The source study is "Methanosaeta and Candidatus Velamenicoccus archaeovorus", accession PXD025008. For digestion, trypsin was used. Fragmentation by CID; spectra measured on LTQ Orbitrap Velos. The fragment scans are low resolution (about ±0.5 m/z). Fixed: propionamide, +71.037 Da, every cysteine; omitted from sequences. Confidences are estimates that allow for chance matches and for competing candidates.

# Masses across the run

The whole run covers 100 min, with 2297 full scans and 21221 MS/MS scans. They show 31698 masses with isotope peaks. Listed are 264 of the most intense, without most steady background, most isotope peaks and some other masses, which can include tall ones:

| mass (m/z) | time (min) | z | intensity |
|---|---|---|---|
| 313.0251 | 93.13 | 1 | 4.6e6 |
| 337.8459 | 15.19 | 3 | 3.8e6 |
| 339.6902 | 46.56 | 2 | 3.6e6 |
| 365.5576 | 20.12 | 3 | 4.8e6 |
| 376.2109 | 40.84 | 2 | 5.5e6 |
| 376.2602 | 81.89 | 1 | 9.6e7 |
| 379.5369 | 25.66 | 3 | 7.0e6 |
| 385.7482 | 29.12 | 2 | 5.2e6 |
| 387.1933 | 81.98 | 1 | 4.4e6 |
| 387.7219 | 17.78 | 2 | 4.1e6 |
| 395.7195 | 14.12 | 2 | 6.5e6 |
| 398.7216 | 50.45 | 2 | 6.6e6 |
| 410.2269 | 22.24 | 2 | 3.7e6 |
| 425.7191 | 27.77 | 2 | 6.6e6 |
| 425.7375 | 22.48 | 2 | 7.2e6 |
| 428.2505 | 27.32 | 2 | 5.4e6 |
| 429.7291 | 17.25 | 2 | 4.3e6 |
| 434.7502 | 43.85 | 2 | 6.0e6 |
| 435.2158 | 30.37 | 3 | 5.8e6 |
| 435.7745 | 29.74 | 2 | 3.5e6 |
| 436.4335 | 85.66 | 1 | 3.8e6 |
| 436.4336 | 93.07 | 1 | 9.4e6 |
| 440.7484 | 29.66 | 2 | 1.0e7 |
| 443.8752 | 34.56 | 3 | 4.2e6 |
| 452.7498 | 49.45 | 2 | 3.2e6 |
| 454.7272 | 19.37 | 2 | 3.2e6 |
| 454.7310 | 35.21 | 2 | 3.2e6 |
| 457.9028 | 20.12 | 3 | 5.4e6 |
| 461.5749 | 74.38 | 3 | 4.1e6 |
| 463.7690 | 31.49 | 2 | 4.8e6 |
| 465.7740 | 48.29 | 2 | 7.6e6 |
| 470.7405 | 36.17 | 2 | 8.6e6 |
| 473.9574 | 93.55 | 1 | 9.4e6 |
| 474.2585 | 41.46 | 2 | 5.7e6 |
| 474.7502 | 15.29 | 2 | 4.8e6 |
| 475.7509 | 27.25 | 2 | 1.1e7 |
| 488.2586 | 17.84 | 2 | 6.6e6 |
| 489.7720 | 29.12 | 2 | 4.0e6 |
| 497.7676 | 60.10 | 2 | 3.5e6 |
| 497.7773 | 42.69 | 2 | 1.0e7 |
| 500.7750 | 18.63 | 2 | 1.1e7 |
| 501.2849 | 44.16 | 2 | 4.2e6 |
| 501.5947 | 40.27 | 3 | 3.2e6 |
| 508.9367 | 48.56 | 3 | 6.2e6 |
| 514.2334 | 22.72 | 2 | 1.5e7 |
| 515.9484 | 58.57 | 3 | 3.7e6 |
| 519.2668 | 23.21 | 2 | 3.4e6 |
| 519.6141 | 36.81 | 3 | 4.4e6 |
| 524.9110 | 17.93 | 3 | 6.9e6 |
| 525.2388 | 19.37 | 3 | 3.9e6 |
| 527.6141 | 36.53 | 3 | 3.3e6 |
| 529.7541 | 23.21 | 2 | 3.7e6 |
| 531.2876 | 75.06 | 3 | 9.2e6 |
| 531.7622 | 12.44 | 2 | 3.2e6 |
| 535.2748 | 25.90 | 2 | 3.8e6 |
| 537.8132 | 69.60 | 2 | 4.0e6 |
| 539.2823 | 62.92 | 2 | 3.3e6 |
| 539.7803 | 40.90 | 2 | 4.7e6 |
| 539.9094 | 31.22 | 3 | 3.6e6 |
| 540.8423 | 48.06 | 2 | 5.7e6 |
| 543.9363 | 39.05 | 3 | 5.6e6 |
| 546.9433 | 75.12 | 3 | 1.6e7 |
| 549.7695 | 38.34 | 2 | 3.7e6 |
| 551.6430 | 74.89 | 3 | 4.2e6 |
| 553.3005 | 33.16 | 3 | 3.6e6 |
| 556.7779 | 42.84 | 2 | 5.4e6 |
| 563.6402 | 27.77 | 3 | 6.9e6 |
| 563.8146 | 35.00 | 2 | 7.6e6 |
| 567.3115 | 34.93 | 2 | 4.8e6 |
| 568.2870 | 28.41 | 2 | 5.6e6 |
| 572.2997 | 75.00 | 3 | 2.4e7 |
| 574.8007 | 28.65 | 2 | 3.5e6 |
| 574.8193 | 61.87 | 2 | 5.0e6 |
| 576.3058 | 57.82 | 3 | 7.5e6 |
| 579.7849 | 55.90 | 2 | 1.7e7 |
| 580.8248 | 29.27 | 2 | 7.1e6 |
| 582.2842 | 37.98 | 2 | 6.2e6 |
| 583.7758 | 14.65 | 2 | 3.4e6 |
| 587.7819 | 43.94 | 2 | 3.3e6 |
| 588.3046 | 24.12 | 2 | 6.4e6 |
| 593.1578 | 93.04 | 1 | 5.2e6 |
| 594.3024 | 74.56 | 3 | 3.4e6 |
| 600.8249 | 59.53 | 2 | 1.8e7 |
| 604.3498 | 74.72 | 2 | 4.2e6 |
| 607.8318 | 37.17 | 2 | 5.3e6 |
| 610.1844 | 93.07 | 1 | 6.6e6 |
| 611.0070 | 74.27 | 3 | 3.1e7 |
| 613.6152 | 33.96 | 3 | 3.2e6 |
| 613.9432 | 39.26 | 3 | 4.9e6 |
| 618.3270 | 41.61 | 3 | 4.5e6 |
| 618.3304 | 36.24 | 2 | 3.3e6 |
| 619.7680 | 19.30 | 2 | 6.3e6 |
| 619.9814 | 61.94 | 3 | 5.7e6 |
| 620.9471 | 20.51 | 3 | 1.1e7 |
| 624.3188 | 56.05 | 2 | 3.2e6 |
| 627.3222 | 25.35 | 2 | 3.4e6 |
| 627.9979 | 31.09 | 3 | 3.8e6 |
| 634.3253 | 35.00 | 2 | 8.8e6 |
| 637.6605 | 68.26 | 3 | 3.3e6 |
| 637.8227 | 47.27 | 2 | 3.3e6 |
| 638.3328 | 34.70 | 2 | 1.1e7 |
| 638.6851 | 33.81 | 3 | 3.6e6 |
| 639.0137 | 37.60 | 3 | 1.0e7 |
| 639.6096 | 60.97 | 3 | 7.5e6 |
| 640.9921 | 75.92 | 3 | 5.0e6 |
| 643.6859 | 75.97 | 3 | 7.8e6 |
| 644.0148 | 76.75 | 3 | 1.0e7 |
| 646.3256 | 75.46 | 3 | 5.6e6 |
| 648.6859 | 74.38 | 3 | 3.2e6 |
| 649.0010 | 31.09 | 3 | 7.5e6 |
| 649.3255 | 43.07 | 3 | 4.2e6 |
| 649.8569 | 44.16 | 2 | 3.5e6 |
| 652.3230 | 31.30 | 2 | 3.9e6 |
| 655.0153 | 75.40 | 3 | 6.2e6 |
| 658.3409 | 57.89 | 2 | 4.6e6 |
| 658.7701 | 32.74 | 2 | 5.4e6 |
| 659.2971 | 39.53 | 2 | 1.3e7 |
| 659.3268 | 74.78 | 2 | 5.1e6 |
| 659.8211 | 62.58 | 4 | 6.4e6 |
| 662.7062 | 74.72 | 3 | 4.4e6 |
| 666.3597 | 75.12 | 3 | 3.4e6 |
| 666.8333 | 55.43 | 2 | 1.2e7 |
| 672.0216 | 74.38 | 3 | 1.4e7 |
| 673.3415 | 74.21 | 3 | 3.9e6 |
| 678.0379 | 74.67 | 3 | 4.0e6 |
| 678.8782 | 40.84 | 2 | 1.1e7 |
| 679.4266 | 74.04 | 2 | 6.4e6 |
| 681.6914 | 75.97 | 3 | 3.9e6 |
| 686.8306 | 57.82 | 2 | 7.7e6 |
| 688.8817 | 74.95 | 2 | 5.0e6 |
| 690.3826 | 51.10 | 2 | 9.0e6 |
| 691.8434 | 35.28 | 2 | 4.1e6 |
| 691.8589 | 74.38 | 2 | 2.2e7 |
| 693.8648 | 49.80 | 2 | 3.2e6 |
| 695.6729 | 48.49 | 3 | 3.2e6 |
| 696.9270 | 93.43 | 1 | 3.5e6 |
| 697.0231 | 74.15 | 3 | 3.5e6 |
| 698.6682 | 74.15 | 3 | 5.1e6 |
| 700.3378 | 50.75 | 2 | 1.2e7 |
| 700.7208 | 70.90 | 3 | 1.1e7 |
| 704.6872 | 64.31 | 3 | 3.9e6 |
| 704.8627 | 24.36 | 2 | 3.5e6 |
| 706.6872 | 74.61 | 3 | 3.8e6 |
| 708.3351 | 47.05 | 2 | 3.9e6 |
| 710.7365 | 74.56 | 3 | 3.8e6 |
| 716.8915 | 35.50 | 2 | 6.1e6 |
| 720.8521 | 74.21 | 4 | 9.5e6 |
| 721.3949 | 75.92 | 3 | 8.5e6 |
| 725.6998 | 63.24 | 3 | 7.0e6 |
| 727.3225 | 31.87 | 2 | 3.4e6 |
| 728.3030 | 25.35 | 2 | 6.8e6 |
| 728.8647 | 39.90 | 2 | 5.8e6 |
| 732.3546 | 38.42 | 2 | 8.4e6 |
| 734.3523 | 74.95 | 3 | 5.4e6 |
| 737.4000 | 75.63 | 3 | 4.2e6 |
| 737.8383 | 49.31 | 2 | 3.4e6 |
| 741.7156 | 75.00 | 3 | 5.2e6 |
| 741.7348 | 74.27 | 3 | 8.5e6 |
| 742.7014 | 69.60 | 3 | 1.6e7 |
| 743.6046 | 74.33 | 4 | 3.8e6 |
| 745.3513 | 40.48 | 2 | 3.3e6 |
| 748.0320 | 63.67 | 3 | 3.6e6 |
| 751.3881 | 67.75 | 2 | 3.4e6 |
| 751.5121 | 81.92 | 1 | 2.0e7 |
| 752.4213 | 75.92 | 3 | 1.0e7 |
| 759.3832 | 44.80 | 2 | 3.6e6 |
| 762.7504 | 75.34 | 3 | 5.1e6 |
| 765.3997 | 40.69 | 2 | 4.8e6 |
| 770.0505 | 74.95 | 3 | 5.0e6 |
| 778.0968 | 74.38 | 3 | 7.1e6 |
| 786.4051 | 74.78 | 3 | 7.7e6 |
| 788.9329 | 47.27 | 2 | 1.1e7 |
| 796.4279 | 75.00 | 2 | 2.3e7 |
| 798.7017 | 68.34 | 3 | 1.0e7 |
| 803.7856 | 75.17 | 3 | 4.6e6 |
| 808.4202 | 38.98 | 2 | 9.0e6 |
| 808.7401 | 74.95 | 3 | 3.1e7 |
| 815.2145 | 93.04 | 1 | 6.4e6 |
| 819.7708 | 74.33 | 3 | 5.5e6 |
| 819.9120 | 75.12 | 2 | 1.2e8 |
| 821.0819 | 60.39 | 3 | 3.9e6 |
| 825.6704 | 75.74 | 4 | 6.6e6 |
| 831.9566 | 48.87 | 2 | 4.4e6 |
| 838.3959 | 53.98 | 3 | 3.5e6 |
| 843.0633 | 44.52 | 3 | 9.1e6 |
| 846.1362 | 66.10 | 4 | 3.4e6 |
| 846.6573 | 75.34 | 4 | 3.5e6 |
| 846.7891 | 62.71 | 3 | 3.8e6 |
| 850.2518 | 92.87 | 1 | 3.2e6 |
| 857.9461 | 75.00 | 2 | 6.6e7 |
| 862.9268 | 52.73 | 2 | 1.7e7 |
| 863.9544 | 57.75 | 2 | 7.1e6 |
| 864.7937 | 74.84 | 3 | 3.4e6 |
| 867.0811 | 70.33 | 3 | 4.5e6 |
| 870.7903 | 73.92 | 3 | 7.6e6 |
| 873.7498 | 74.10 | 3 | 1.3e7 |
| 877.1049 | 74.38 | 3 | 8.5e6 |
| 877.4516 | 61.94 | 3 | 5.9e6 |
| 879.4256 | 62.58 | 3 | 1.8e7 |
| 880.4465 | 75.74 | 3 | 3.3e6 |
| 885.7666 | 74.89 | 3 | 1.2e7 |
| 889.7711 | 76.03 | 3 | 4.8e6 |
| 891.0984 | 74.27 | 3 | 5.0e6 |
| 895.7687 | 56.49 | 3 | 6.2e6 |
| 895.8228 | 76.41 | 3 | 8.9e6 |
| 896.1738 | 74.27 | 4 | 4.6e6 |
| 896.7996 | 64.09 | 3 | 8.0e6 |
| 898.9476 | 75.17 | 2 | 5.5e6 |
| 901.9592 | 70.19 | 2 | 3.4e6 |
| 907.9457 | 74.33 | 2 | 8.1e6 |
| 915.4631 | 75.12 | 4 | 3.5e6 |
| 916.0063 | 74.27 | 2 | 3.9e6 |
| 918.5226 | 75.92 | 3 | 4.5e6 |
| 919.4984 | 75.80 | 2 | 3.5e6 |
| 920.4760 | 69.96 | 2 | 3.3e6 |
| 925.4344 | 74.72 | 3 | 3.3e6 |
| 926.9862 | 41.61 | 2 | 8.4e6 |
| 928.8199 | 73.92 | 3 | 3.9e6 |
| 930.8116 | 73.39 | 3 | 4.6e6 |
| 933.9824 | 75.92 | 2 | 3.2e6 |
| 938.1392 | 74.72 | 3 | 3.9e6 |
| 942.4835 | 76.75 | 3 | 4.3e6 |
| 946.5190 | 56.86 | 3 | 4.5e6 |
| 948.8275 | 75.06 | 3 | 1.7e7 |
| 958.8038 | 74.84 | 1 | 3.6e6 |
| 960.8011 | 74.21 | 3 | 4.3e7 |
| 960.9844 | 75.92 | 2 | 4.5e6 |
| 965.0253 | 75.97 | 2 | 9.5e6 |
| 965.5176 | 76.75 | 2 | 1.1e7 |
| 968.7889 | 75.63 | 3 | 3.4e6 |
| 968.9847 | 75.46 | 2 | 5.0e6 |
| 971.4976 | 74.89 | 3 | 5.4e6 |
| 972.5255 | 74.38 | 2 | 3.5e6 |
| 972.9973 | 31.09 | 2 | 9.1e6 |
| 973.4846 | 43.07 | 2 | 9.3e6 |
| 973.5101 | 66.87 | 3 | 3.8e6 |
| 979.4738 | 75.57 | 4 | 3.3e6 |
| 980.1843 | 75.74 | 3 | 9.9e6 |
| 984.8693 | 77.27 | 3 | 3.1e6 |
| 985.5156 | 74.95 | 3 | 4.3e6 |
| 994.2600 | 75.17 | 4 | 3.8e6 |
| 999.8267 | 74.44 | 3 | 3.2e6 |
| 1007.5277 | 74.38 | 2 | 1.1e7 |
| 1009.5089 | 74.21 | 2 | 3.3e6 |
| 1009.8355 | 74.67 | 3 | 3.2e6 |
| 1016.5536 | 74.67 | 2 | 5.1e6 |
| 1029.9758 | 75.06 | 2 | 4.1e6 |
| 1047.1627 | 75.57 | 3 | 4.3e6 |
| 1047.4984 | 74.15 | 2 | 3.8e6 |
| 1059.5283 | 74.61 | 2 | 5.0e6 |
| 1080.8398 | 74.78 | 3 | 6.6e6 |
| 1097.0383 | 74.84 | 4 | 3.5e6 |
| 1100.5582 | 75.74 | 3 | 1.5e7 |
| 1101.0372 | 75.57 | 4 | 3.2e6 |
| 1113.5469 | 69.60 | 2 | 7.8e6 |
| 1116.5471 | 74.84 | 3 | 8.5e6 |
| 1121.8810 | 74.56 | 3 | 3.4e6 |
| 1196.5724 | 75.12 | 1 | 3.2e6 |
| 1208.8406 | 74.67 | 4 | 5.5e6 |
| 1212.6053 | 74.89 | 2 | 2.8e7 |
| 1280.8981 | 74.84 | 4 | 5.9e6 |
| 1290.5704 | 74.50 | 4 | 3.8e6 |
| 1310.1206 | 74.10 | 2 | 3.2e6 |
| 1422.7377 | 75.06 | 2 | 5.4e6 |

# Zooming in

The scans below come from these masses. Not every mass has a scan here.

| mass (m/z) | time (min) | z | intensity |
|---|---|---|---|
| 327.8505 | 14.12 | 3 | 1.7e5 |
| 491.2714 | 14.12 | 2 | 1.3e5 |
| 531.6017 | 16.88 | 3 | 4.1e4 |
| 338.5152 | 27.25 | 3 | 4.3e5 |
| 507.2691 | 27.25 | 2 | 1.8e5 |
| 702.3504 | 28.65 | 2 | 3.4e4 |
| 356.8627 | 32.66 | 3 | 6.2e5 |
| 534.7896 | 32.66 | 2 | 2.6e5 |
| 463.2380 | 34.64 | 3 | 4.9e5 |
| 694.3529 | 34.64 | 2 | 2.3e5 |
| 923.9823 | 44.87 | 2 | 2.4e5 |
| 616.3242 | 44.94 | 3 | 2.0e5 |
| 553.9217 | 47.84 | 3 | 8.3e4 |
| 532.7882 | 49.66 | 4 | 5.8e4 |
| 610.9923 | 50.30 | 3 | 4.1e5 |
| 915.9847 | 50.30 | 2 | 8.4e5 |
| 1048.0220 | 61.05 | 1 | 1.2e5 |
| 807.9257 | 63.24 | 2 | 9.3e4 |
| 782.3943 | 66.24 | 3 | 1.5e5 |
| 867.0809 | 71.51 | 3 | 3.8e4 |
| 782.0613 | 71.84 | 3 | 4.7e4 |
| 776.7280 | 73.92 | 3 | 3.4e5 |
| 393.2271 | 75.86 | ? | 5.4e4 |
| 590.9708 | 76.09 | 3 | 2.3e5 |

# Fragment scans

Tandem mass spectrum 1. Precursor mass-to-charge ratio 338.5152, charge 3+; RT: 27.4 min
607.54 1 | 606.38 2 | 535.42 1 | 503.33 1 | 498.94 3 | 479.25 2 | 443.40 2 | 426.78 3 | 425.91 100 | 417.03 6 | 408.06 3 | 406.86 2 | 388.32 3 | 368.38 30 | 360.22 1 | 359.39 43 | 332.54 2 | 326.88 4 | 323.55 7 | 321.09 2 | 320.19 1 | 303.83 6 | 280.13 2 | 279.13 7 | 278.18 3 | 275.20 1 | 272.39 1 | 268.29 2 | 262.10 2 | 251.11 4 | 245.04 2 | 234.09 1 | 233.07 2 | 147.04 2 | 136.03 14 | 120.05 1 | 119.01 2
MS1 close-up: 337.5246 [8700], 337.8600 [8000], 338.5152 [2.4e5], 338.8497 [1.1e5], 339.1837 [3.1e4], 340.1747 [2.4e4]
Peak labels: 136.03 (imm Y), 147.04 (y1), 251.11 (a2), 279.13 (b2), 303.83 (y5^2), 359.39 (y6-H2O^2), 368.38 (y6^2), 388.32 (y3), 408.06 (b3), 425.91 (y7^2)
Sequences that fit:
- YDEAFLKK (very high)

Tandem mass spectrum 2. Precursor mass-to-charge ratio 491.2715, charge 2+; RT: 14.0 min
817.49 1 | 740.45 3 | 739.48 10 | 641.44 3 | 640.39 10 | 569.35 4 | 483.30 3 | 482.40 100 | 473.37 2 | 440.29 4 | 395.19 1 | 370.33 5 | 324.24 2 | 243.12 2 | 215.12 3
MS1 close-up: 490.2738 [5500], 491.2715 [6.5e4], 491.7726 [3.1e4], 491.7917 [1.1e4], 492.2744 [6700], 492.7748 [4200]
Peak labels: 215.12 (a2), 243.12 (b2), 324.24 (b3-H2O), 370.33 (y7^2), 395.19 (b4-H2O), 440.29 (y4), 482.40 (parent-H2O^2), 569.35 (y5), 640.39 (y6), 641.44 (y6 13C), 739.48 (y7), 740.45 (y7 13C), 817.49 (b8-H2O)
Sequences that fit:
- EIVAEGHVK (very high)

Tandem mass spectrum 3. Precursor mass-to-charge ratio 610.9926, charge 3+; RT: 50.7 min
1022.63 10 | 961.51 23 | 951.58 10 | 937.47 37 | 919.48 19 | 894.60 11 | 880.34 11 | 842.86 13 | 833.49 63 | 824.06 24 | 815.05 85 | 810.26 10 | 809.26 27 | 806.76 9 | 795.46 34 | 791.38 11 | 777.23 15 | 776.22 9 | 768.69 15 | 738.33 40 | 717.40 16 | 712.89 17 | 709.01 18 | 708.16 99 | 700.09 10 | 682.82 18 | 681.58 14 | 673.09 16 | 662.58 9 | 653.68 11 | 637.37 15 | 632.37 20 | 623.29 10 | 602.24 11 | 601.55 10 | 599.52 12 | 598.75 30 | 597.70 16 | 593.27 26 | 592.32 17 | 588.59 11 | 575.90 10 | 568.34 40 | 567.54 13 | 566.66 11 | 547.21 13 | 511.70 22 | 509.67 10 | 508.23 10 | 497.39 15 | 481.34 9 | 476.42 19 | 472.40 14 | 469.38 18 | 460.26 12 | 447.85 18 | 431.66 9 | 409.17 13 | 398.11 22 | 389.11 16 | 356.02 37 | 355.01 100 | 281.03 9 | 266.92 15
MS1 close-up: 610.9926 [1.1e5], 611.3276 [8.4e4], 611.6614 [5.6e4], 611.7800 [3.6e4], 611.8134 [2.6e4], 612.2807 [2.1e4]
Peak labels: 447.85 (b10^2), 469.38 (y9^2 or b6), 476.42 (b11^2), 508.23 (y4), 511.70 (b12^2), 568.34 (b7), 575.90 (y11^2), 632.37 (y12^2), 637.37 (y5), 662.58 (b15^2), 712.89 (b16^2), 717.40 (y14^2), 738.33 (y6), 791.38 (y7-H2O), 795.46 (b9 or y16^2), 809.26 (y7), 810.26 (y7 13C), 815.05 (y17-H2O^2), 824.06 (y17^2), 842.86 (b18^2), 880.34 (y8), 894.60 (b10), 937.47 (y9), 951.58 (b11), 1022.63 (b12)
Sequences that fit:
- LAGGVAVINVGAATETEMK (very high)

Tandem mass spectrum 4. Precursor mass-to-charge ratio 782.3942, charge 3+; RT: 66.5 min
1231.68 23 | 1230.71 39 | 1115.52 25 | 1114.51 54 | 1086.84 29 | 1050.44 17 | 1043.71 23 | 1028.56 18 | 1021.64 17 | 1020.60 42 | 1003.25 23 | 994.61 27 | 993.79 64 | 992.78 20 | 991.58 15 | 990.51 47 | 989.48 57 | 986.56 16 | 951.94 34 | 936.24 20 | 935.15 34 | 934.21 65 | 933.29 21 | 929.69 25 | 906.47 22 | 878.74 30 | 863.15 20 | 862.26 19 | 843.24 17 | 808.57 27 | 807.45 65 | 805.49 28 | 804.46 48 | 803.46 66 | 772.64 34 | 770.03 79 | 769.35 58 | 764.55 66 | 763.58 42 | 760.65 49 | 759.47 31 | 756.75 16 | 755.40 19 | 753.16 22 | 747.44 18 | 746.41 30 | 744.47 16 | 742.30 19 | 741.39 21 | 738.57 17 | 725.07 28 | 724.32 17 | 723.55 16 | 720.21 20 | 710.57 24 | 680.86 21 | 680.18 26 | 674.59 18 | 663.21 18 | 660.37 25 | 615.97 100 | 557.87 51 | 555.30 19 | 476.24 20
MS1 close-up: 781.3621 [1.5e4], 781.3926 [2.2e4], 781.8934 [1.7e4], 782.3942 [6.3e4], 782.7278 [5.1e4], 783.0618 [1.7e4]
Peak labels: 476.24 (y4), 557.87 (b11^2), 615.97 (y11^2), 660.37 (y6), 663.21 (b13^2), 720.21 (b14^2), 738.57 (y21^3), 769.35 (b15^2), 807.45 (y7), 808.57 (y7 13C), 843.24 (b16^2), 878.74 (b17^2), 906.47 (y8), 992.78 (b19^2), 1020.60 (y9), 1021.64 (y9 13C), 1050.44 (b20^2), 1114.51 (b11), 1115.52 (b11 13C), 1230.71 (y11), 1231.68 (y11 13C)
Sequences that fit:
- MGHALTVAM[Oxidation]ADPLNVFAIDDVK selected as M+1 (moderate)
- M[Oxidation]GHALTVAMADPLNVFAIDDVK selected as M+1 (very low)
Localization is not certain.

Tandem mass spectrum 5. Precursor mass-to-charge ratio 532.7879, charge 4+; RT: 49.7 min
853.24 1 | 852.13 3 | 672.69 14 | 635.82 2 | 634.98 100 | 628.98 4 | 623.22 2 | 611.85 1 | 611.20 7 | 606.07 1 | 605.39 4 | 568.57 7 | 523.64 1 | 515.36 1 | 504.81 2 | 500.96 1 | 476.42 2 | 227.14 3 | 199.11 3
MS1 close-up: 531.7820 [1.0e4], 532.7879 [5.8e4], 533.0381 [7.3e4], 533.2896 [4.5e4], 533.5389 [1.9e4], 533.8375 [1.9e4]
Peak labels: 199.11 (a2), 227.14 (b2), 568.57 (y16^3), 634.98 (y18^3), 672.69 (y19^3), 852.13 (y16^2)
Sequences that fit:
- ILAQSDAVHLVMAPHADALR (high)

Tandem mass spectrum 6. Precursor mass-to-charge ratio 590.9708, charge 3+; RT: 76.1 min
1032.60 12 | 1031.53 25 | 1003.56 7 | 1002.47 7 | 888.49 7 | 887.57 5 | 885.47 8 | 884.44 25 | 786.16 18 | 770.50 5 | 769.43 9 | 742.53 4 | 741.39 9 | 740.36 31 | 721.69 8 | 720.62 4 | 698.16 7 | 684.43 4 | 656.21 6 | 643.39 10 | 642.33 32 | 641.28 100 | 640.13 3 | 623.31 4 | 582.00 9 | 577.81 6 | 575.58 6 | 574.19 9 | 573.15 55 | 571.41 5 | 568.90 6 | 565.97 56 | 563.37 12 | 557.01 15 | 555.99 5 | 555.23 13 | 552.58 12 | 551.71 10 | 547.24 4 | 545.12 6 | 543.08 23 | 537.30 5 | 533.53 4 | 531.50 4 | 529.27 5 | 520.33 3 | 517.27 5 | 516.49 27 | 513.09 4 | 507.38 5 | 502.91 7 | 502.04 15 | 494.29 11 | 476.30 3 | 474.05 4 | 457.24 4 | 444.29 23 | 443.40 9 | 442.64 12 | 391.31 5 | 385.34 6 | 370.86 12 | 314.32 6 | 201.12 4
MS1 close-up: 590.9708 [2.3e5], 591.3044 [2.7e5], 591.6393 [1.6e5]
Peak labels: 201.12 (b2), 370.86 (y6^2), 385.34 (b7^2), 442.64 (b8^2), 444.29 (y7^2), 476.30 (y4-H2O), 494.29 (y4), 502.04 (y8^2), 516.49 (b9^2), 529.27 (a5), 557.01 (b10-H2O^2), 565.97 (b10^2), 623.31 (y5-H2O), 641.28 (y5), 642.33 (y5 13C), 740.36 (y6), 741.39 (y6 13C), 769.43 (b7), 770.50 (b7 13C), 786.16 (y13^2), 884.44 (b8), 885.47 (b8 13C), 887.57 (y7), 1002.47 (y8), 1031.53 (b9), 1032.60 (b9 13C)
Sequences that fit:
- AEIKDVLDFVFDTMK (very high)

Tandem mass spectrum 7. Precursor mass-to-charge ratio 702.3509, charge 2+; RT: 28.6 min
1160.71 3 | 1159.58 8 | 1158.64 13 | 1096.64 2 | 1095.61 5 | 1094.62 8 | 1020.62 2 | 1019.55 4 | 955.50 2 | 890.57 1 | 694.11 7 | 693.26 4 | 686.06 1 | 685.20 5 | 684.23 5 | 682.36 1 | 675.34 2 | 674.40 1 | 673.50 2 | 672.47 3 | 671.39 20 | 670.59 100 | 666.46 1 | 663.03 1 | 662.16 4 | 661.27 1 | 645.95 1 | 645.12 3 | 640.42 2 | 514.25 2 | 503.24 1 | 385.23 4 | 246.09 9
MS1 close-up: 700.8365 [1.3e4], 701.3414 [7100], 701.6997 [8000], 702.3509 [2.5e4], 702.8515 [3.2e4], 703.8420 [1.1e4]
Peak labels: 246.09 (y2), 385.23 (b3), 693.26 (parent-H2O^2), 1019.55 (y9), 1020.62 (y9 13C), 1158.64 (b10), 1159.58 (b10 13C)
Sequences that fit:
- RIDESVPM[Oxidation]VDAR (high)

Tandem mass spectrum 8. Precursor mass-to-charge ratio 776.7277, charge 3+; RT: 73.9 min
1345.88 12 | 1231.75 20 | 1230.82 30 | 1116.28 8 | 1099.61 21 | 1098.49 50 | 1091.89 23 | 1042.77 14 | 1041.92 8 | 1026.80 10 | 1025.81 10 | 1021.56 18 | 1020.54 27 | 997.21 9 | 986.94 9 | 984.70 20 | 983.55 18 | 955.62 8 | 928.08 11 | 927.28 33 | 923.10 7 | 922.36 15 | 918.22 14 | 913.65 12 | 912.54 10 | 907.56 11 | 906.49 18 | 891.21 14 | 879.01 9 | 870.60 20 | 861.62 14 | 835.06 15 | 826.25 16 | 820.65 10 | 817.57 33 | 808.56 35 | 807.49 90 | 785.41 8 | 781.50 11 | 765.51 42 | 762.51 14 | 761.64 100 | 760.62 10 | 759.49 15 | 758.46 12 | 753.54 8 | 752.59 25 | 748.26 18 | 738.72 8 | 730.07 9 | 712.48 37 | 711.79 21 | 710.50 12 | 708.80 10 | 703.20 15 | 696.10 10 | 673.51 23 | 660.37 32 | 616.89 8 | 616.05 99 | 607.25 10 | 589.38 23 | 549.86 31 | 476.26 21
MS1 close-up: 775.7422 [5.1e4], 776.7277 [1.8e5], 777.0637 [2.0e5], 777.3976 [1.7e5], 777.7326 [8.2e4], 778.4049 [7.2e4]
Peak labels: 476.26 (y4), 549.86 (b11^2), 589.38 (y5), 616.05 (y11^2), 660.37 (y6), 673.51 (y12^2), 710.50 (b7), 711.79 (b14^2), 752.59 (b15-H2O^2), 761.64 (b15^2), 781.50 (b8), 807.49 (y7), 808.56 (y7 13C), 835.06 (b16^2), 861.62 (b17-H2O^2), 870.60 (b17^2), 906.49 (y8), 907.56 (y8 13C), 912.54 (b9), 927.28 (b18^2), 955.62 (a10), 983.55 (b10), 984.70 (b19^2), 1020.54 (y9), 1021.56 (y9 13C), 1041.92 (b20^2), 1091.89 (b21^2), 1098.49 (b11), 1099.61 (b11 13C), 1230.82 (y11), 1231.75 (y11 13C), 1345.88 (y12)
Sequences that fit:
- MGHALTVAMADPLNVFAIDDVK (very high)

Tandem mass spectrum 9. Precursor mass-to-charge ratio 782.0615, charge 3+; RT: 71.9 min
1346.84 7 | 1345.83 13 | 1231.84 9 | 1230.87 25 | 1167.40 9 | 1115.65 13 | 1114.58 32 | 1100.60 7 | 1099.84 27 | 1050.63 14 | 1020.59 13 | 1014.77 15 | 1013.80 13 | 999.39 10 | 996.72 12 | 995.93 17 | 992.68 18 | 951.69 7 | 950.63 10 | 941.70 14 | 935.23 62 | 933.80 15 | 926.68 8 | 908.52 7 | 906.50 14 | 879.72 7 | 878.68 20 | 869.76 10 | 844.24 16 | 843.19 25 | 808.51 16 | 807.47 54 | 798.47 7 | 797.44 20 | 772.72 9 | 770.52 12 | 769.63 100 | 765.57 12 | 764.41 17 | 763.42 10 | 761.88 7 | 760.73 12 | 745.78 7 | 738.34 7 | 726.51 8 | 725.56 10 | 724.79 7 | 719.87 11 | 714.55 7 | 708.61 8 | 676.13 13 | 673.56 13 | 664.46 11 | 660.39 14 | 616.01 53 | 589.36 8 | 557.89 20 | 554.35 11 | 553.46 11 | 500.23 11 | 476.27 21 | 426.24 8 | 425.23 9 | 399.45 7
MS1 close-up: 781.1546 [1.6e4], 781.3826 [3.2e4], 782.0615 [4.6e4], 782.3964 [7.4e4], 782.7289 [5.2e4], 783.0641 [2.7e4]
Relative to scan 8, this peptide measures about 16.00 Da heavier. The peaks in common include scan 8's y5, y6, y7, y8, y9, y11^2, y12 and y12^2. Shifted by that mass, divided by the ion's charge: that scan's b8 to 797.44, b10 to 999.39, b11 to 1114.58, b11^2 to 557.89, b14^2 to 719.87.
Peak labels: 399.45 (b8^2), 476.27 (y4), 500.23 (b10^2), 557.89 (b11^2), 589.36 (y5), 616.01 (y11^2), 660.39 (y6), 664.46 (y12-H2O^2), 673.56 (y12^2), 719.87 (b14^2), 769.63 (b15^2), 797.44 (b8), 798.47 (b8 13C), 807.47 (y7), 808.51 (y7 13C), 843.19 (b16^2), 878.68 (b17^2), 906.50 (y8), 935.23 (b18^2), 992.68 (b19^2), 999.39 (b10), 1020.59 (y9), 1099.84 (b21^2), 1114.58 (b11), 1345.83 (y12), 1346.84 (y12 13C)
Sequences that fit:
- M[Oxidation]GHALTVAMADPLNVFAIDDVK (high)

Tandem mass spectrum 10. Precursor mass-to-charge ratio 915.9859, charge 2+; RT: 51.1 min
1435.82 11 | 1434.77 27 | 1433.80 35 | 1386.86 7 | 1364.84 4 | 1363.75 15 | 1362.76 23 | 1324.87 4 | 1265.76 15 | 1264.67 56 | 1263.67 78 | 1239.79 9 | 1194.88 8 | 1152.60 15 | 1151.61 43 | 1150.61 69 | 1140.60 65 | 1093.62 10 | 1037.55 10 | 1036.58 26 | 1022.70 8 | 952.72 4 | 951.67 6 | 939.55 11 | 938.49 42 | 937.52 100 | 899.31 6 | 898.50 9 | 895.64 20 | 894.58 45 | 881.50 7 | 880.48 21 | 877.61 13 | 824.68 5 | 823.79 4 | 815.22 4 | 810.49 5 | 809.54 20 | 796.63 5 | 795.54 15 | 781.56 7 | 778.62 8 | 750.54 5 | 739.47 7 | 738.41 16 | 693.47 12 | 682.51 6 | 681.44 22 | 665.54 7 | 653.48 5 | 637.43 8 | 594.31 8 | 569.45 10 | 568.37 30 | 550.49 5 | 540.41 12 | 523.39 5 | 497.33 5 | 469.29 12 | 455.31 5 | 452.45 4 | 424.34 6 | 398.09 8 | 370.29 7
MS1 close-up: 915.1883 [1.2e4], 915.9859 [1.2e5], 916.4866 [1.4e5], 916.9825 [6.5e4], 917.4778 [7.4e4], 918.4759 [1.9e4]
Same neutral mass as scan 3, at another charge and at about the same time. The peaks in common include scan 3's b10, b11, b12, y5, y6, y7, y8 and y9.
Peak labels: 370.29 (a5), 469.29 (b6), 540.41 (a7), 550.49 (b7-H2O), 568.37 (b7), 569.45 (b7 13C), 637.43 (y5), 653.48 (a8), 681.44 (b8), 682.51 (b8 13C), 738.41 (y6), 739.47 (y6 13C), 795.54 (b9), 796.63 (b9 13C), 809.54 (y7), 810.49 (y7 13C), 877.61 (b10-NH3), 880.48 (y8), 881.50 (y8 13C), 894.58 (b10), 895.64 (b10 13C), 937.52 (y9), 938.49 (y9 13C), 951.67 (b11), 952.72 (b11 13C), 1022.70 (b12), 1036.58 (y10), 1037.55 (y10 13C), 1093.62 (b13), 1150.61 (y11), 1151.61 (y11 13C), 1194.88 (b14), 1263.67 (y12), 1264.67 (y12 13C), 1362.76 (y13), 1363.75 (y13 13C), 1433.80 (y14), 1434.77 (y14 13C)
Sequences that fit:
- LAGGVAVINVGAATETEMK (very high)

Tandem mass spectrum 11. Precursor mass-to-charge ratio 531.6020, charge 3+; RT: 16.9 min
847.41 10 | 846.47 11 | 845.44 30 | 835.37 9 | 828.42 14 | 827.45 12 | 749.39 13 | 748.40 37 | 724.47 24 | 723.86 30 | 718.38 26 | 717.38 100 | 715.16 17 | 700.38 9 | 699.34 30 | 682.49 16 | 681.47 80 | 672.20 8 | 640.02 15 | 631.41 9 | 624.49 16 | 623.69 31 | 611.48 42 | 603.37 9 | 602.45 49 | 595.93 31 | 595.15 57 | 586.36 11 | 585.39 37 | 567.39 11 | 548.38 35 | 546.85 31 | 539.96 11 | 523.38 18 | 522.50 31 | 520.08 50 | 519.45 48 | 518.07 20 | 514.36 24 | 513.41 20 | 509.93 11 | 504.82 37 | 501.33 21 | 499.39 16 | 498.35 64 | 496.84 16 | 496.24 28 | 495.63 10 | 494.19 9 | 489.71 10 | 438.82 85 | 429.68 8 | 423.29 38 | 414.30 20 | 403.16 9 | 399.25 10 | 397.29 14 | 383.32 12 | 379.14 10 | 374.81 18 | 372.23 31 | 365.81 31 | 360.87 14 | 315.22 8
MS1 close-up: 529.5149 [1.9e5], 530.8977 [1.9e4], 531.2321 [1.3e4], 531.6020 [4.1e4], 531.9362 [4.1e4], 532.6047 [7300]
Peak labels: 315.22 (y3), 372.23 (y4), 374.81 (b7^2), 399.25 (b4), 423.29 (y8^2), 438.82 (b8^2), 498.35 (b5), 499.39 (b5 13C), 501.33 (y5), 504.82 (y9^2), 546.85 (b10^2), 548.38 (y10^2), 567.39 (b6-H2O), 585.39 (b6), 586.36 (b6 13C), 602.45 (y6 or b11-H2O^2), 611.48 (b11^2), 640.02 (b12^2), 717.38 (y7), 718.38 (y7 13C), 723.86 (b14^2), 748.40 (b7), 749.39 (b7 13C), 845.44 (y8), 846.47 (y8 13C)
Sequences that fit:
- KQAAVSYQDTEGPAK (very high)

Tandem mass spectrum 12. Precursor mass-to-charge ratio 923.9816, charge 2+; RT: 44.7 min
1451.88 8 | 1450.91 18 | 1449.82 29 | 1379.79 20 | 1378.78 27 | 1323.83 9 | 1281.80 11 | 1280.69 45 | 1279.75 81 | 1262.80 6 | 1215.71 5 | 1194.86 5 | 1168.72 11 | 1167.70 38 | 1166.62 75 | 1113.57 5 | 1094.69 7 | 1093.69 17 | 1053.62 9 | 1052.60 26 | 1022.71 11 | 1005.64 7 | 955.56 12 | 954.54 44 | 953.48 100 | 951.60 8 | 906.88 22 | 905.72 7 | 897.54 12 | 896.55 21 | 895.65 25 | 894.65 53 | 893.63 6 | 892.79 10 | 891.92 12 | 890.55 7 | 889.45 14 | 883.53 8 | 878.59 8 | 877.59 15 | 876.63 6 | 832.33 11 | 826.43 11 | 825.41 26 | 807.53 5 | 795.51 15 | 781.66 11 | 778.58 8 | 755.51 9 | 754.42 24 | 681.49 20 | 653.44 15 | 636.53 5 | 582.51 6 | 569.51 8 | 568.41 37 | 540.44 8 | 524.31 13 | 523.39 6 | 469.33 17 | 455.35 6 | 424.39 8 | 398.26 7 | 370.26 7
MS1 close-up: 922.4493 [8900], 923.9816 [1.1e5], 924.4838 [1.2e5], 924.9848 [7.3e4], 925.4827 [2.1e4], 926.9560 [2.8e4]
Compared with scan 10, this peptide measures about 15.99 Da heavier. Recurring here: scan 10's b7, b8, b9, b10, b11, b12, b13 and b14. Moved by the same mass: that scan's y5 to 653.44, y6 to 754.42, y7 to 825.41, y9 to 953.48, y10 to 1052.60.
Peak labels: 370.26 (a5), 398.26 (b5), 469.33 (b6), 524.31 (y4), 540.44 (a7), 568.41 (b7), 569.51 (b7 13C), 653.44 (y5), 681.49 (b8), 754.42 (y6), 755.51 (y6 13C), 778.58 (b9-NH3), 795.51 (b9), 807.53 (y7-H2O), 825.41 (y7), 826.43 (y7 13C), 876.63 (b10-H2O), 877.59 (b10-NH3), 878.59 (b10-NH3 13C), 894.65 (b10), 895.65 (b10 13C), 951.60 (b11), 953.48 (y9), 954.54 (y9 13C), 1005.64 (b12-NH3), 1022.71 (b12), 1052.60 (y10), 1053.62 (y10 13C), 1093.69 (b13), 1094.69 (b13 13C), 1166.62 (y11), 1167.70 (y11 13C), 1194.86 (b14), 1262.80 (y12-NH3), 1279.75 (y12), 1280.69 (y12 13C), 1323.83 (b15), 1378.78 (y13), 1379.79 (y13 13C), 1449.82 (y14), 1450.91 (y14 13C)
Sequences that fit:
- LAGGVAVINVGAATETEM[Oxidation]K (very high)

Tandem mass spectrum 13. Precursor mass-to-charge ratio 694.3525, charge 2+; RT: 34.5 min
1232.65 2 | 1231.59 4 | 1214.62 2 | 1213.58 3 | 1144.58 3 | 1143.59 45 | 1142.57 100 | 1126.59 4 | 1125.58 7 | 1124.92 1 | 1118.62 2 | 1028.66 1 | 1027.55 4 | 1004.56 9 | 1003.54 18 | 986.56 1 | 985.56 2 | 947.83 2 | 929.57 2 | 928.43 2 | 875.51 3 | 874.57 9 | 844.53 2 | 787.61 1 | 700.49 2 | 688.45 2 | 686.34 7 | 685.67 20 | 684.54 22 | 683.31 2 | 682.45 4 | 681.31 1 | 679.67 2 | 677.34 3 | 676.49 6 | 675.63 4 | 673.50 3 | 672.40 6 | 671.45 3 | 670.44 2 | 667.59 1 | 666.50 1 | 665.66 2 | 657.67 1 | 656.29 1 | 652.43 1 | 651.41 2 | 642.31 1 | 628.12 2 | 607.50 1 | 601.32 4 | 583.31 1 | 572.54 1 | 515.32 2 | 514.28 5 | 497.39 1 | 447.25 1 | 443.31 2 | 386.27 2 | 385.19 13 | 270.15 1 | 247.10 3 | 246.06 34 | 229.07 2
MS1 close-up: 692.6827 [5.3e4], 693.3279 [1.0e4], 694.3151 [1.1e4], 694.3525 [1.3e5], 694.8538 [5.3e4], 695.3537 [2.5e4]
Against scan 7, this peptide measures about 16.00 Da lighter. Shared peaks include scan 7's b3 and y2. Shifted by that mass: scan 7's b10 to 1142.57, y9 to 1003.54.
Peak labels: 229.07 (y2-NH3), 246.06 (y2), 385.19 (b3), 386.27 (b3 13C), 443.31 (y4-NH3), 514.28 (b4), 515.32 (b4 13C), 601.32 (b5), 671.45 (y6-NH3), 672.40 (a6), 682.45 (b6-H2O), 700.49 (b6), 874.57 (y8), 875.51 (y8 13C), 928.43 (b8), 929.57 (b8 13C), 985.56 (y9-H2O), 1003.54 (y9), 1004.56 (y9 13C), 1027.55 (b9), 1028.66 (b9 13C), 1118.62 (y10), 1125.58 (b10-NH3), 1126.59 (b10-NH3 13C), 1142.57 (b10), 1143.59 (b10 13C), 1231.59 (y11), 1232.65 (y11 13C)
Sequences that fit:
- RIDESVPMVDAR (very high)

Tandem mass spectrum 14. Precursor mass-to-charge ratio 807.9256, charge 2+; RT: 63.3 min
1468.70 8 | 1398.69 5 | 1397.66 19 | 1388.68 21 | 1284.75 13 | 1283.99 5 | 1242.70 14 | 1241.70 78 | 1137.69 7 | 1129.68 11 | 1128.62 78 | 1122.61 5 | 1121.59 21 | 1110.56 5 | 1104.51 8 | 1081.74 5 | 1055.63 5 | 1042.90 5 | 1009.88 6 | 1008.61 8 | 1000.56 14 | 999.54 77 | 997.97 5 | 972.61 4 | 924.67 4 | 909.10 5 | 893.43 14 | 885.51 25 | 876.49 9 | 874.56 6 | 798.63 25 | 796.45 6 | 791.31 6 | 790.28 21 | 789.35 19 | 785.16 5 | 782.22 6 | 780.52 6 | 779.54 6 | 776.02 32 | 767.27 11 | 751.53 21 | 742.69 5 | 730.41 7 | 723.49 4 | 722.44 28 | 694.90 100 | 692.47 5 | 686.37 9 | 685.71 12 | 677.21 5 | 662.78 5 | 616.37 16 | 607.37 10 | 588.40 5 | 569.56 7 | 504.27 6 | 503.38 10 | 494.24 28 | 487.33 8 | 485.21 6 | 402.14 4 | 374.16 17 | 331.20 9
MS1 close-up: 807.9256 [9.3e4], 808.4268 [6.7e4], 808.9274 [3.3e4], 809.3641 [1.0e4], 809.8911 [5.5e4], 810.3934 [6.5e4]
Peak labels: 331.20 (y3), 374.16 (b3), 487.33 (b4), 494.24 (y4), 588.40 (a5), 607.37 (y5), 616.37 (b5), 694.90 (y11^2), 722.44 (y6), 723.49 (y6 13C), 730.41 (b6), 751.53 (y12^2), 876.49 (b7-NH3), 885.51 (y7), 893.43 (b7), 999.54 (y8), 1000.56 (y8 13C), 1008.61 (b8), 1104.51 (b9-NH3), 1110.56 (y9-H2O), 1121.59 (b9), 1122.61 (b9 13C), 1128.62 (y9), 1129.68 (y9 13C), 1241.70 (y10), 1242.70 (y10 13C), 1284.75 (b10), 1388.68 (y11), 1397.66 (b11), 1398.69 (b11 13C), 1468.70 (b12)
Sequences that fit:
- ILM[Oxidation]LENYDIYIAK (very high)

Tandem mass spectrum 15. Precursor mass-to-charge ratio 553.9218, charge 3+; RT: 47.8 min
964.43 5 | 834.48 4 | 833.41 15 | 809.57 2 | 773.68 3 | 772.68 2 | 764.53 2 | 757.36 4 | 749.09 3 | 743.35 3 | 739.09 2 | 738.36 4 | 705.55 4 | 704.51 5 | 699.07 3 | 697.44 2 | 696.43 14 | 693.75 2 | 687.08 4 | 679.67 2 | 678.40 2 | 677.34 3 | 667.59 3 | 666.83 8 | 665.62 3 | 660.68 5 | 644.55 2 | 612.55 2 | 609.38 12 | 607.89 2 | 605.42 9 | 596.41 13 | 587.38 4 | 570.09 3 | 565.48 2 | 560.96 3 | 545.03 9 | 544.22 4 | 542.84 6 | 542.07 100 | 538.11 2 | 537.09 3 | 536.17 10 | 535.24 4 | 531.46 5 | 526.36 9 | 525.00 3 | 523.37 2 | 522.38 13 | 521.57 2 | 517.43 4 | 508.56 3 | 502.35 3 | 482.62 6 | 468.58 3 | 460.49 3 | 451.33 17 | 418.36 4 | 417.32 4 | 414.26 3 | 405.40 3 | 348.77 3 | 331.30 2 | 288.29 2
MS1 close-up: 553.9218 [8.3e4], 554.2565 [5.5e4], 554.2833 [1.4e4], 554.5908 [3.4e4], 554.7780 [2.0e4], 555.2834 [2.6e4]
Peak labels: 288.29 (y2), 348.77 (y6^2), 414.26 (y7^2), 451.33 (y3), 522.38 (y4), 523.37 (y4 13C), 526.36 (b8^2), 596.41 (b10-H2O^2), 605.42 (b10^2), 607.89 (y10^2), 609.38 (y5), 696.43 (y6), 697.44 (y6 13C), 743.35 (b12^2), 833.41 (b6), 834.48 (b6 13C), 964.43 (b7)
Sequences that fit:
- KWMEEEMSSAYLR (very high)

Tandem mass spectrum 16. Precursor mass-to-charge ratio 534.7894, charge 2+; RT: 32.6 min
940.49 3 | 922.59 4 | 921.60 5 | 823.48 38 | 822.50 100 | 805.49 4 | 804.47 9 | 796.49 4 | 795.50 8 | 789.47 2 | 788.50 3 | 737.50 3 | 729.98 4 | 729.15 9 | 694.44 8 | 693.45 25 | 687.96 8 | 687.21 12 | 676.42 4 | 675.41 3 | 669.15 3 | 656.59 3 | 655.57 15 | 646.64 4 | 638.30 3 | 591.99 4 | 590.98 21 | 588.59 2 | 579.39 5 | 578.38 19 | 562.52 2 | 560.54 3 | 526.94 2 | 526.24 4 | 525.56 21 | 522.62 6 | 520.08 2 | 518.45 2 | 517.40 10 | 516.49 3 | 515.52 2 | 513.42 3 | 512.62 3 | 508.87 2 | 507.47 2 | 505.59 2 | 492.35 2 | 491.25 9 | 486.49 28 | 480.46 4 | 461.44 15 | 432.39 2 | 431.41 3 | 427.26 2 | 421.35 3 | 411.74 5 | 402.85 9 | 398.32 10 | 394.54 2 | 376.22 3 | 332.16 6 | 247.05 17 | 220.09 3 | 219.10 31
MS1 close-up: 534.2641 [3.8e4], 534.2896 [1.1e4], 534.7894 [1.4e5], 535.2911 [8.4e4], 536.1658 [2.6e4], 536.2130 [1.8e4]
Peak labels: 219.10 (a2), 247.05 (b2), 332.16 (y3), 376.22 (b3), 402.85 (y7-H2O^2), 411.74 (y7^2), 431.41 (y4), 461.44 (y8^2), 491.25 (b4), 492.35 (b4 13C), 578.38 (y5), 579.39 (y5 13C), 638.30 (b5), 675.41 (y6-H2O), 676.42 (y6-NH3), 693.45 (y6), 694.44 (y6 13C), 737.50 (b6), 804.47 (y7-H2O), 822.50 (y7), 823.48 (y7 13C), 921.60 (y8)
Sequences that fit:
- FVEDFVGKK (very high)

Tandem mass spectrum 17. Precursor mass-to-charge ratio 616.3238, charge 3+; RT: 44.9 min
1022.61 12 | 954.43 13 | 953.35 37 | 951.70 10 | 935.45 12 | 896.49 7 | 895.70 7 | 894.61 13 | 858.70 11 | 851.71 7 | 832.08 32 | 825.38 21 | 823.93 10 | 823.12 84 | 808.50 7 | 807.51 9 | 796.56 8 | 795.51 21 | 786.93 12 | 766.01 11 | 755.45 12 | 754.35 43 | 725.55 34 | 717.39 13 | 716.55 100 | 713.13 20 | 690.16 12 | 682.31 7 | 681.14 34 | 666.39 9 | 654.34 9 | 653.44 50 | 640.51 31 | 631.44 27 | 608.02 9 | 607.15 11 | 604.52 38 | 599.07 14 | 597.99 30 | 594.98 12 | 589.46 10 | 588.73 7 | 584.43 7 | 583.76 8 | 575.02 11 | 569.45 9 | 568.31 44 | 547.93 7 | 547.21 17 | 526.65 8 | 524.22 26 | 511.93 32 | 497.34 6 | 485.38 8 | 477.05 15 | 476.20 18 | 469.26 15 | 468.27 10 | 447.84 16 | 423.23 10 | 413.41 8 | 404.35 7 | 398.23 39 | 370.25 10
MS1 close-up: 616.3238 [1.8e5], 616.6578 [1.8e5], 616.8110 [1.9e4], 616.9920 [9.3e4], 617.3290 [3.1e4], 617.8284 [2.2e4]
Same neutral mass as scan 12, at another charge and at about the same time. The peaks in common include that scan's b9, b10, b11, b12, y4, y6, y7 and y9.
Peak labels: 370.25 (a5), 398.23 (b5 or b9^2), 413.41 (y7^2), 423.23 (y3), 447.84 (b10^2), 469.26 (b6), 476.20 (b11^2), 511.93 (b12^2), 524.22 (y4), 526.65 (y10^2), 568.31 (b7), 569.45 (b7 13C), 583.76 (y11^2), 588.73 (b14-H2O^2), 597.99 (b14^2), 640.51 (y12^2), 690.16 (y13^2), 713.13 (b16^2), 725.55 (y14^2), 754.35 (y6), 755.45 (y6 13C), 795.51 (b9), 796.56 (b9 13C), 825.38 (y7), 832.08 (y17^2), 894.61 (b10), 895.70 (b10 13C), 896.49 (y8), 935.45 (y9-H2O), 951.70 (b11), 953.35 (y9), 954.43 (y9 13C), 1022.61 (b12)
Sequences that fit:
- LAGGVAVINVGAATETEM[Oxidation]K (very high)

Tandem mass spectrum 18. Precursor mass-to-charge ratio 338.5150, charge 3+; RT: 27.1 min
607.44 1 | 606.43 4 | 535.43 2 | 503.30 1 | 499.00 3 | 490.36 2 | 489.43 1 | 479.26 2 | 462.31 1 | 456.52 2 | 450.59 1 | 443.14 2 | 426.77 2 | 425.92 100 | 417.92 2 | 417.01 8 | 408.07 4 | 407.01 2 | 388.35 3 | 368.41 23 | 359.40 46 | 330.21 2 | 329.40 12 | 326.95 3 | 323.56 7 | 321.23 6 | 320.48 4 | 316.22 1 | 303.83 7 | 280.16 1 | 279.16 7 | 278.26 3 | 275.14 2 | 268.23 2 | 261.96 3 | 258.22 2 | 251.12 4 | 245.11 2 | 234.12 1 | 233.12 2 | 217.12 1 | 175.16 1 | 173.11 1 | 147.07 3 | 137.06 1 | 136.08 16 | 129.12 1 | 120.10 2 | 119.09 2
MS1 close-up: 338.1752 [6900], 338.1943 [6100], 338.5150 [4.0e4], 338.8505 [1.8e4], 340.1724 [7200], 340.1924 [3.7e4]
The same precursor as scan 1 and at about the same time. Recurring here: that scan's b2, b3, y1, y3, y5^2, y6^2 and y7^2.
Peak labels: 136.08 (imm Y), 147.07 (y1), 251.12 (a2), 268.23 (y4^2), 279.16 (b2), 303.83 (y5^2), 359.40 (y6-H2O^2), 368.41 (y6^2), 388.35 (y3), 408.07 (b3), 417.01 (y7-H2O^2), 425.92 (y7^2), 535.43 (y4), 606.43 (y5), 607.44 (y5 13C)
Sequences that fit:
- YDEAFLKK (very high)

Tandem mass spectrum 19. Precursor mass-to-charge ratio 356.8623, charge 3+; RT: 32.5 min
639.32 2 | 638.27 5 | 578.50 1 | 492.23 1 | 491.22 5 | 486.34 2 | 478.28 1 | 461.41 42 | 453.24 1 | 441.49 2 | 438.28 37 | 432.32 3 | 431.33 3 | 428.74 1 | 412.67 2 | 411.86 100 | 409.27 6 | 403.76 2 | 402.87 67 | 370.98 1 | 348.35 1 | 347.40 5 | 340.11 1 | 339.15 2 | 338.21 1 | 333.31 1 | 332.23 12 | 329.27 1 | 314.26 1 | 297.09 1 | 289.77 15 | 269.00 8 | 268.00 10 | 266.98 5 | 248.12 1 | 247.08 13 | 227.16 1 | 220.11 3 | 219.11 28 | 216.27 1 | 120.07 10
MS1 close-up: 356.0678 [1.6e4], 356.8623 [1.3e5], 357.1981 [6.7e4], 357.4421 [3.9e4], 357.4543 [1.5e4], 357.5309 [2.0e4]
Same neutral mass as scan 16, in a different charge state and at about the same time. Shared peaks include scan 16's b2, b4, b5, y3, y4, y7^2 and y8^2.
Peak labels: 120.07 (imm F), 219.11 (a2), 247.08 (b2), 289.77 (y5^2), 332.23 (y3), 347.40 (y6^2), 402.87 (y7-H2O^2), 411.86 (y7^2), 431.33 (y4), 461.41 (y8^2), 491.22 (b4), 492.23 (b4 13C), 638.27 (b5), 639.32 (b5 13C)
Sequences that fit:
- FVEDFVGKK (very high)

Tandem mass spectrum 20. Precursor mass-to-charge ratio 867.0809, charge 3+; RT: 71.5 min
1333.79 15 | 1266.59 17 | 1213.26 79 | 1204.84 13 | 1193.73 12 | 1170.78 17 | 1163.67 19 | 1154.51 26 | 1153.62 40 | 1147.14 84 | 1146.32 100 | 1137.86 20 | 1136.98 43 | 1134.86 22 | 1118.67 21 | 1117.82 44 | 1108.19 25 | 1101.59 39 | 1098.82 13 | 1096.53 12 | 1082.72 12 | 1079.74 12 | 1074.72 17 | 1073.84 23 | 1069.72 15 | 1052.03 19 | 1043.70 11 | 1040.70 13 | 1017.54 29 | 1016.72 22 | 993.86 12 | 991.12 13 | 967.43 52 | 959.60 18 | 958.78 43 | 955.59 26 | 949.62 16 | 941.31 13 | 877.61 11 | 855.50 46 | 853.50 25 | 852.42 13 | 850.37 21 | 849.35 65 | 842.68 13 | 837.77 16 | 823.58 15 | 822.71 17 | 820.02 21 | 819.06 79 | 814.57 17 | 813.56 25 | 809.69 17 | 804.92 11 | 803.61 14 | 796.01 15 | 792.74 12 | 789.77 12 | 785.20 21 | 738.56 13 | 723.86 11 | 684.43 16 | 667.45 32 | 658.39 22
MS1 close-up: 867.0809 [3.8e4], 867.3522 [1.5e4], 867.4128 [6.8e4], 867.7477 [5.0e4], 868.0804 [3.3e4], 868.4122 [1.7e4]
Peak labels: none
Sequences that fit: no reliable match

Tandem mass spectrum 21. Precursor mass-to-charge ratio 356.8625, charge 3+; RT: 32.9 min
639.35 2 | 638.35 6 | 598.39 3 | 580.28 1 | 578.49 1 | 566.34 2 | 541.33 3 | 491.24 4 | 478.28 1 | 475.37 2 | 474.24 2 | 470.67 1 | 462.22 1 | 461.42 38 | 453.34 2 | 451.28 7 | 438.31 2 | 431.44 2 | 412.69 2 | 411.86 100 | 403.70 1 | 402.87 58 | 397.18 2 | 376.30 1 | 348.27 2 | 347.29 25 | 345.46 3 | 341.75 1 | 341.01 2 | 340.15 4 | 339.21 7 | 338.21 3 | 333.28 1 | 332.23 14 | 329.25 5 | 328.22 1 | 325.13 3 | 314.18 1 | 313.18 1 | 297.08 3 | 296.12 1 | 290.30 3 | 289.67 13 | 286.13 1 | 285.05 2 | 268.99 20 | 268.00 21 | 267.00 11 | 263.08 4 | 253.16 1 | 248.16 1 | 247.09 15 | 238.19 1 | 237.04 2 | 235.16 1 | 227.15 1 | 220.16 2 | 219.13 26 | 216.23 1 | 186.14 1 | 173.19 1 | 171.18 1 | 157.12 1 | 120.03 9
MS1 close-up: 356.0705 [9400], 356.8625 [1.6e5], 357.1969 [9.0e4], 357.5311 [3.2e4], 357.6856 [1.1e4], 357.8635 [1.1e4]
The same precursor as scan 19 and at about the same time. Shared peaks include that scan's b4, b5, y3, y4, y5^2, y6^2, y7^2 and y8^2.
Peak labels: 120.03 (imm F), 219.13 (a2), 247.09 (b2), 289.67 (y5^2), 332.23 (y3), 347.29 (y6^2), 402.87 (y7-H2O^2), 411.86 (y7^2), 431.44 (y4), 461.42 (y8^2), 491.24 (b4), 638.35 (b5), 639.35 (b5 13C)
Sequences that fit:
- FVEDFVGKK (very high)

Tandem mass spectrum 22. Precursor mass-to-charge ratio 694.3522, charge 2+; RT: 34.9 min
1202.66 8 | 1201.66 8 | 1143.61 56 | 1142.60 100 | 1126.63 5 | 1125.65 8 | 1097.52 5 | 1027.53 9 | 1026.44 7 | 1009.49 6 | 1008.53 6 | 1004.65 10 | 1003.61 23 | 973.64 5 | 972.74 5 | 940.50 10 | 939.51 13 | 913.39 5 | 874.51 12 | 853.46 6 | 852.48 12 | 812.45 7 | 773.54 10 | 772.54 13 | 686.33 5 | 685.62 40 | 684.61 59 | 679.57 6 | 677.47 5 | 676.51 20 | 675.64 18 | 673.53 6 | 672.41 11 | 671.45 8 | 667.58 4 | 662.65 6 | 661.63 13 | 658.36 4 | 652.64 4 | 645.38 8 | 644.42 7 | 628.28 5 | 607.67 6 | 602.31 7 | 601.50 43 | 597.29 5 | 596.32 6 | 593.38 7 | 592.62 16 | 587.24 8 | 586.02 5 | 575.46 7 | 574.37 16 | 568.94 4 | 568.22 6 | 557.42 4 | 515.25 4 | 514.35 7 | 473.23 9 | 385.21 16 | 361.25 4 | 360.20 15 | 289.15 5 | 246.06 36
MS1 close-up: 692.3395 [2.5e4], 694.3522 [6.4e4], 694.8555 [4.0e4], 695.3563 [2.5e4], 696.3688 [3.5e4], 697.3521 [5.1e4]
The same precursor as scan 13 and at about the same time. Recurring here: that scan's b3, b4, b5, b9, b10, y2, y8 and y9.
Peak labels: 246.06 (y2), 385.21 (b3), 514.35 (b4), 574.37 (y5-NH3), 575.46 (y5-NH3 13C), 601.50 (b5), 602.31 (b5 13C), 671.45 (y6-NH3), 672.41 (a6), 874.51 (y8), 1003.61 (y9), 1004.65 (y9 13C), 1009.49 (b9-H2O), 1027.53 (b9), 1125.65 (b10-NH3), 1126.63 (b10-NH3 13C), 1142.60 (b10), 1143.61 (b10 13C)
Sequences that fit:
- RIDESVPMVDAR (very high)

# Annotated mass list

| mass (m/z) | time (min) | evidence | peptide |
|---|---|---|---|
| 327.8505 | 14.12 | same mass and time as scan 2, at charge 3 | EIVAEGHVK |
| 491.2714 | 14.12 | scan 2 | EIVAEGHVK |
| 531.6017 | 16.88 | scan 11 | KQAAVSYQDTEGPAK |
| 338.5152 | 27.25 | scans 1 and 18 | YDEAFLKK |
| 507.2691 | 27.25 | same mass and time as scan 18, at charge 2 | YDEAFLKK |
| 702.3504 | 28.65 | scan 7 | RIDESVPM[Oxidation]VDAR |
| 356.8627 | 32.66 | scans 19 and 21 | FVEDFVGKK |
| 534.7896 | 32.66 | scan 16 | FVEDFVGKK |
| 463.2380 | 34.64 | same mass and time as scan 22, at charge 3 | RIDESVPMVDAR |
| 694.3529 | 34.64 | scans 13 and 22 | RIDESVPMVDAR |
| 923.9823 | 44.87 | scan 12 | LAGGVAVINVGAATETEM[Oxidation]K |
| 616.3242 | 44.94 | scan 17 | LAGGVAVINVGAATETEM[Oxidation]K |
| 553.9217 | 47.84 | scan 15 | KWMEEEMSSAYLR |
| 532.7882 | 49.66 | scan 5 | ILAQSDAVHLVMAPHADALR |
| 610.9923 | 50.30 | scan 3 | LAGGVAVINVGAATETEMK |
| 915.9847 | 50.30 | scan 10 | LAGGVAVINVGAATETEMK |
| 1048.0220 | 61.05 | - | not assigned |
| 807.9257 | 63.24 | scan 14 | ILM[Oxidation]LENYDIYIAK |
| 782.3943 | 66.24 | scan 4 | MGHALTVAM[Oxidation]ADPLNVFAIDDVK selected as M+1 (site uncertain) |
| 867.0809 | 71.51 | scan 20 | not assigned |
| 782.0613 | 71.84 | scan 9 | M[Oxidation]GHALTVAMADPLNVFAIDDVK |
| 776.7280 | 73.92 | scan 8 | MGHALTVAMADPLNVFAIDDVK |
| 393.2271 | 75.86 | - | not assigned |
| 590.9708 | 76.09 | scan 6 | AEIKDVLDFVFDTMK |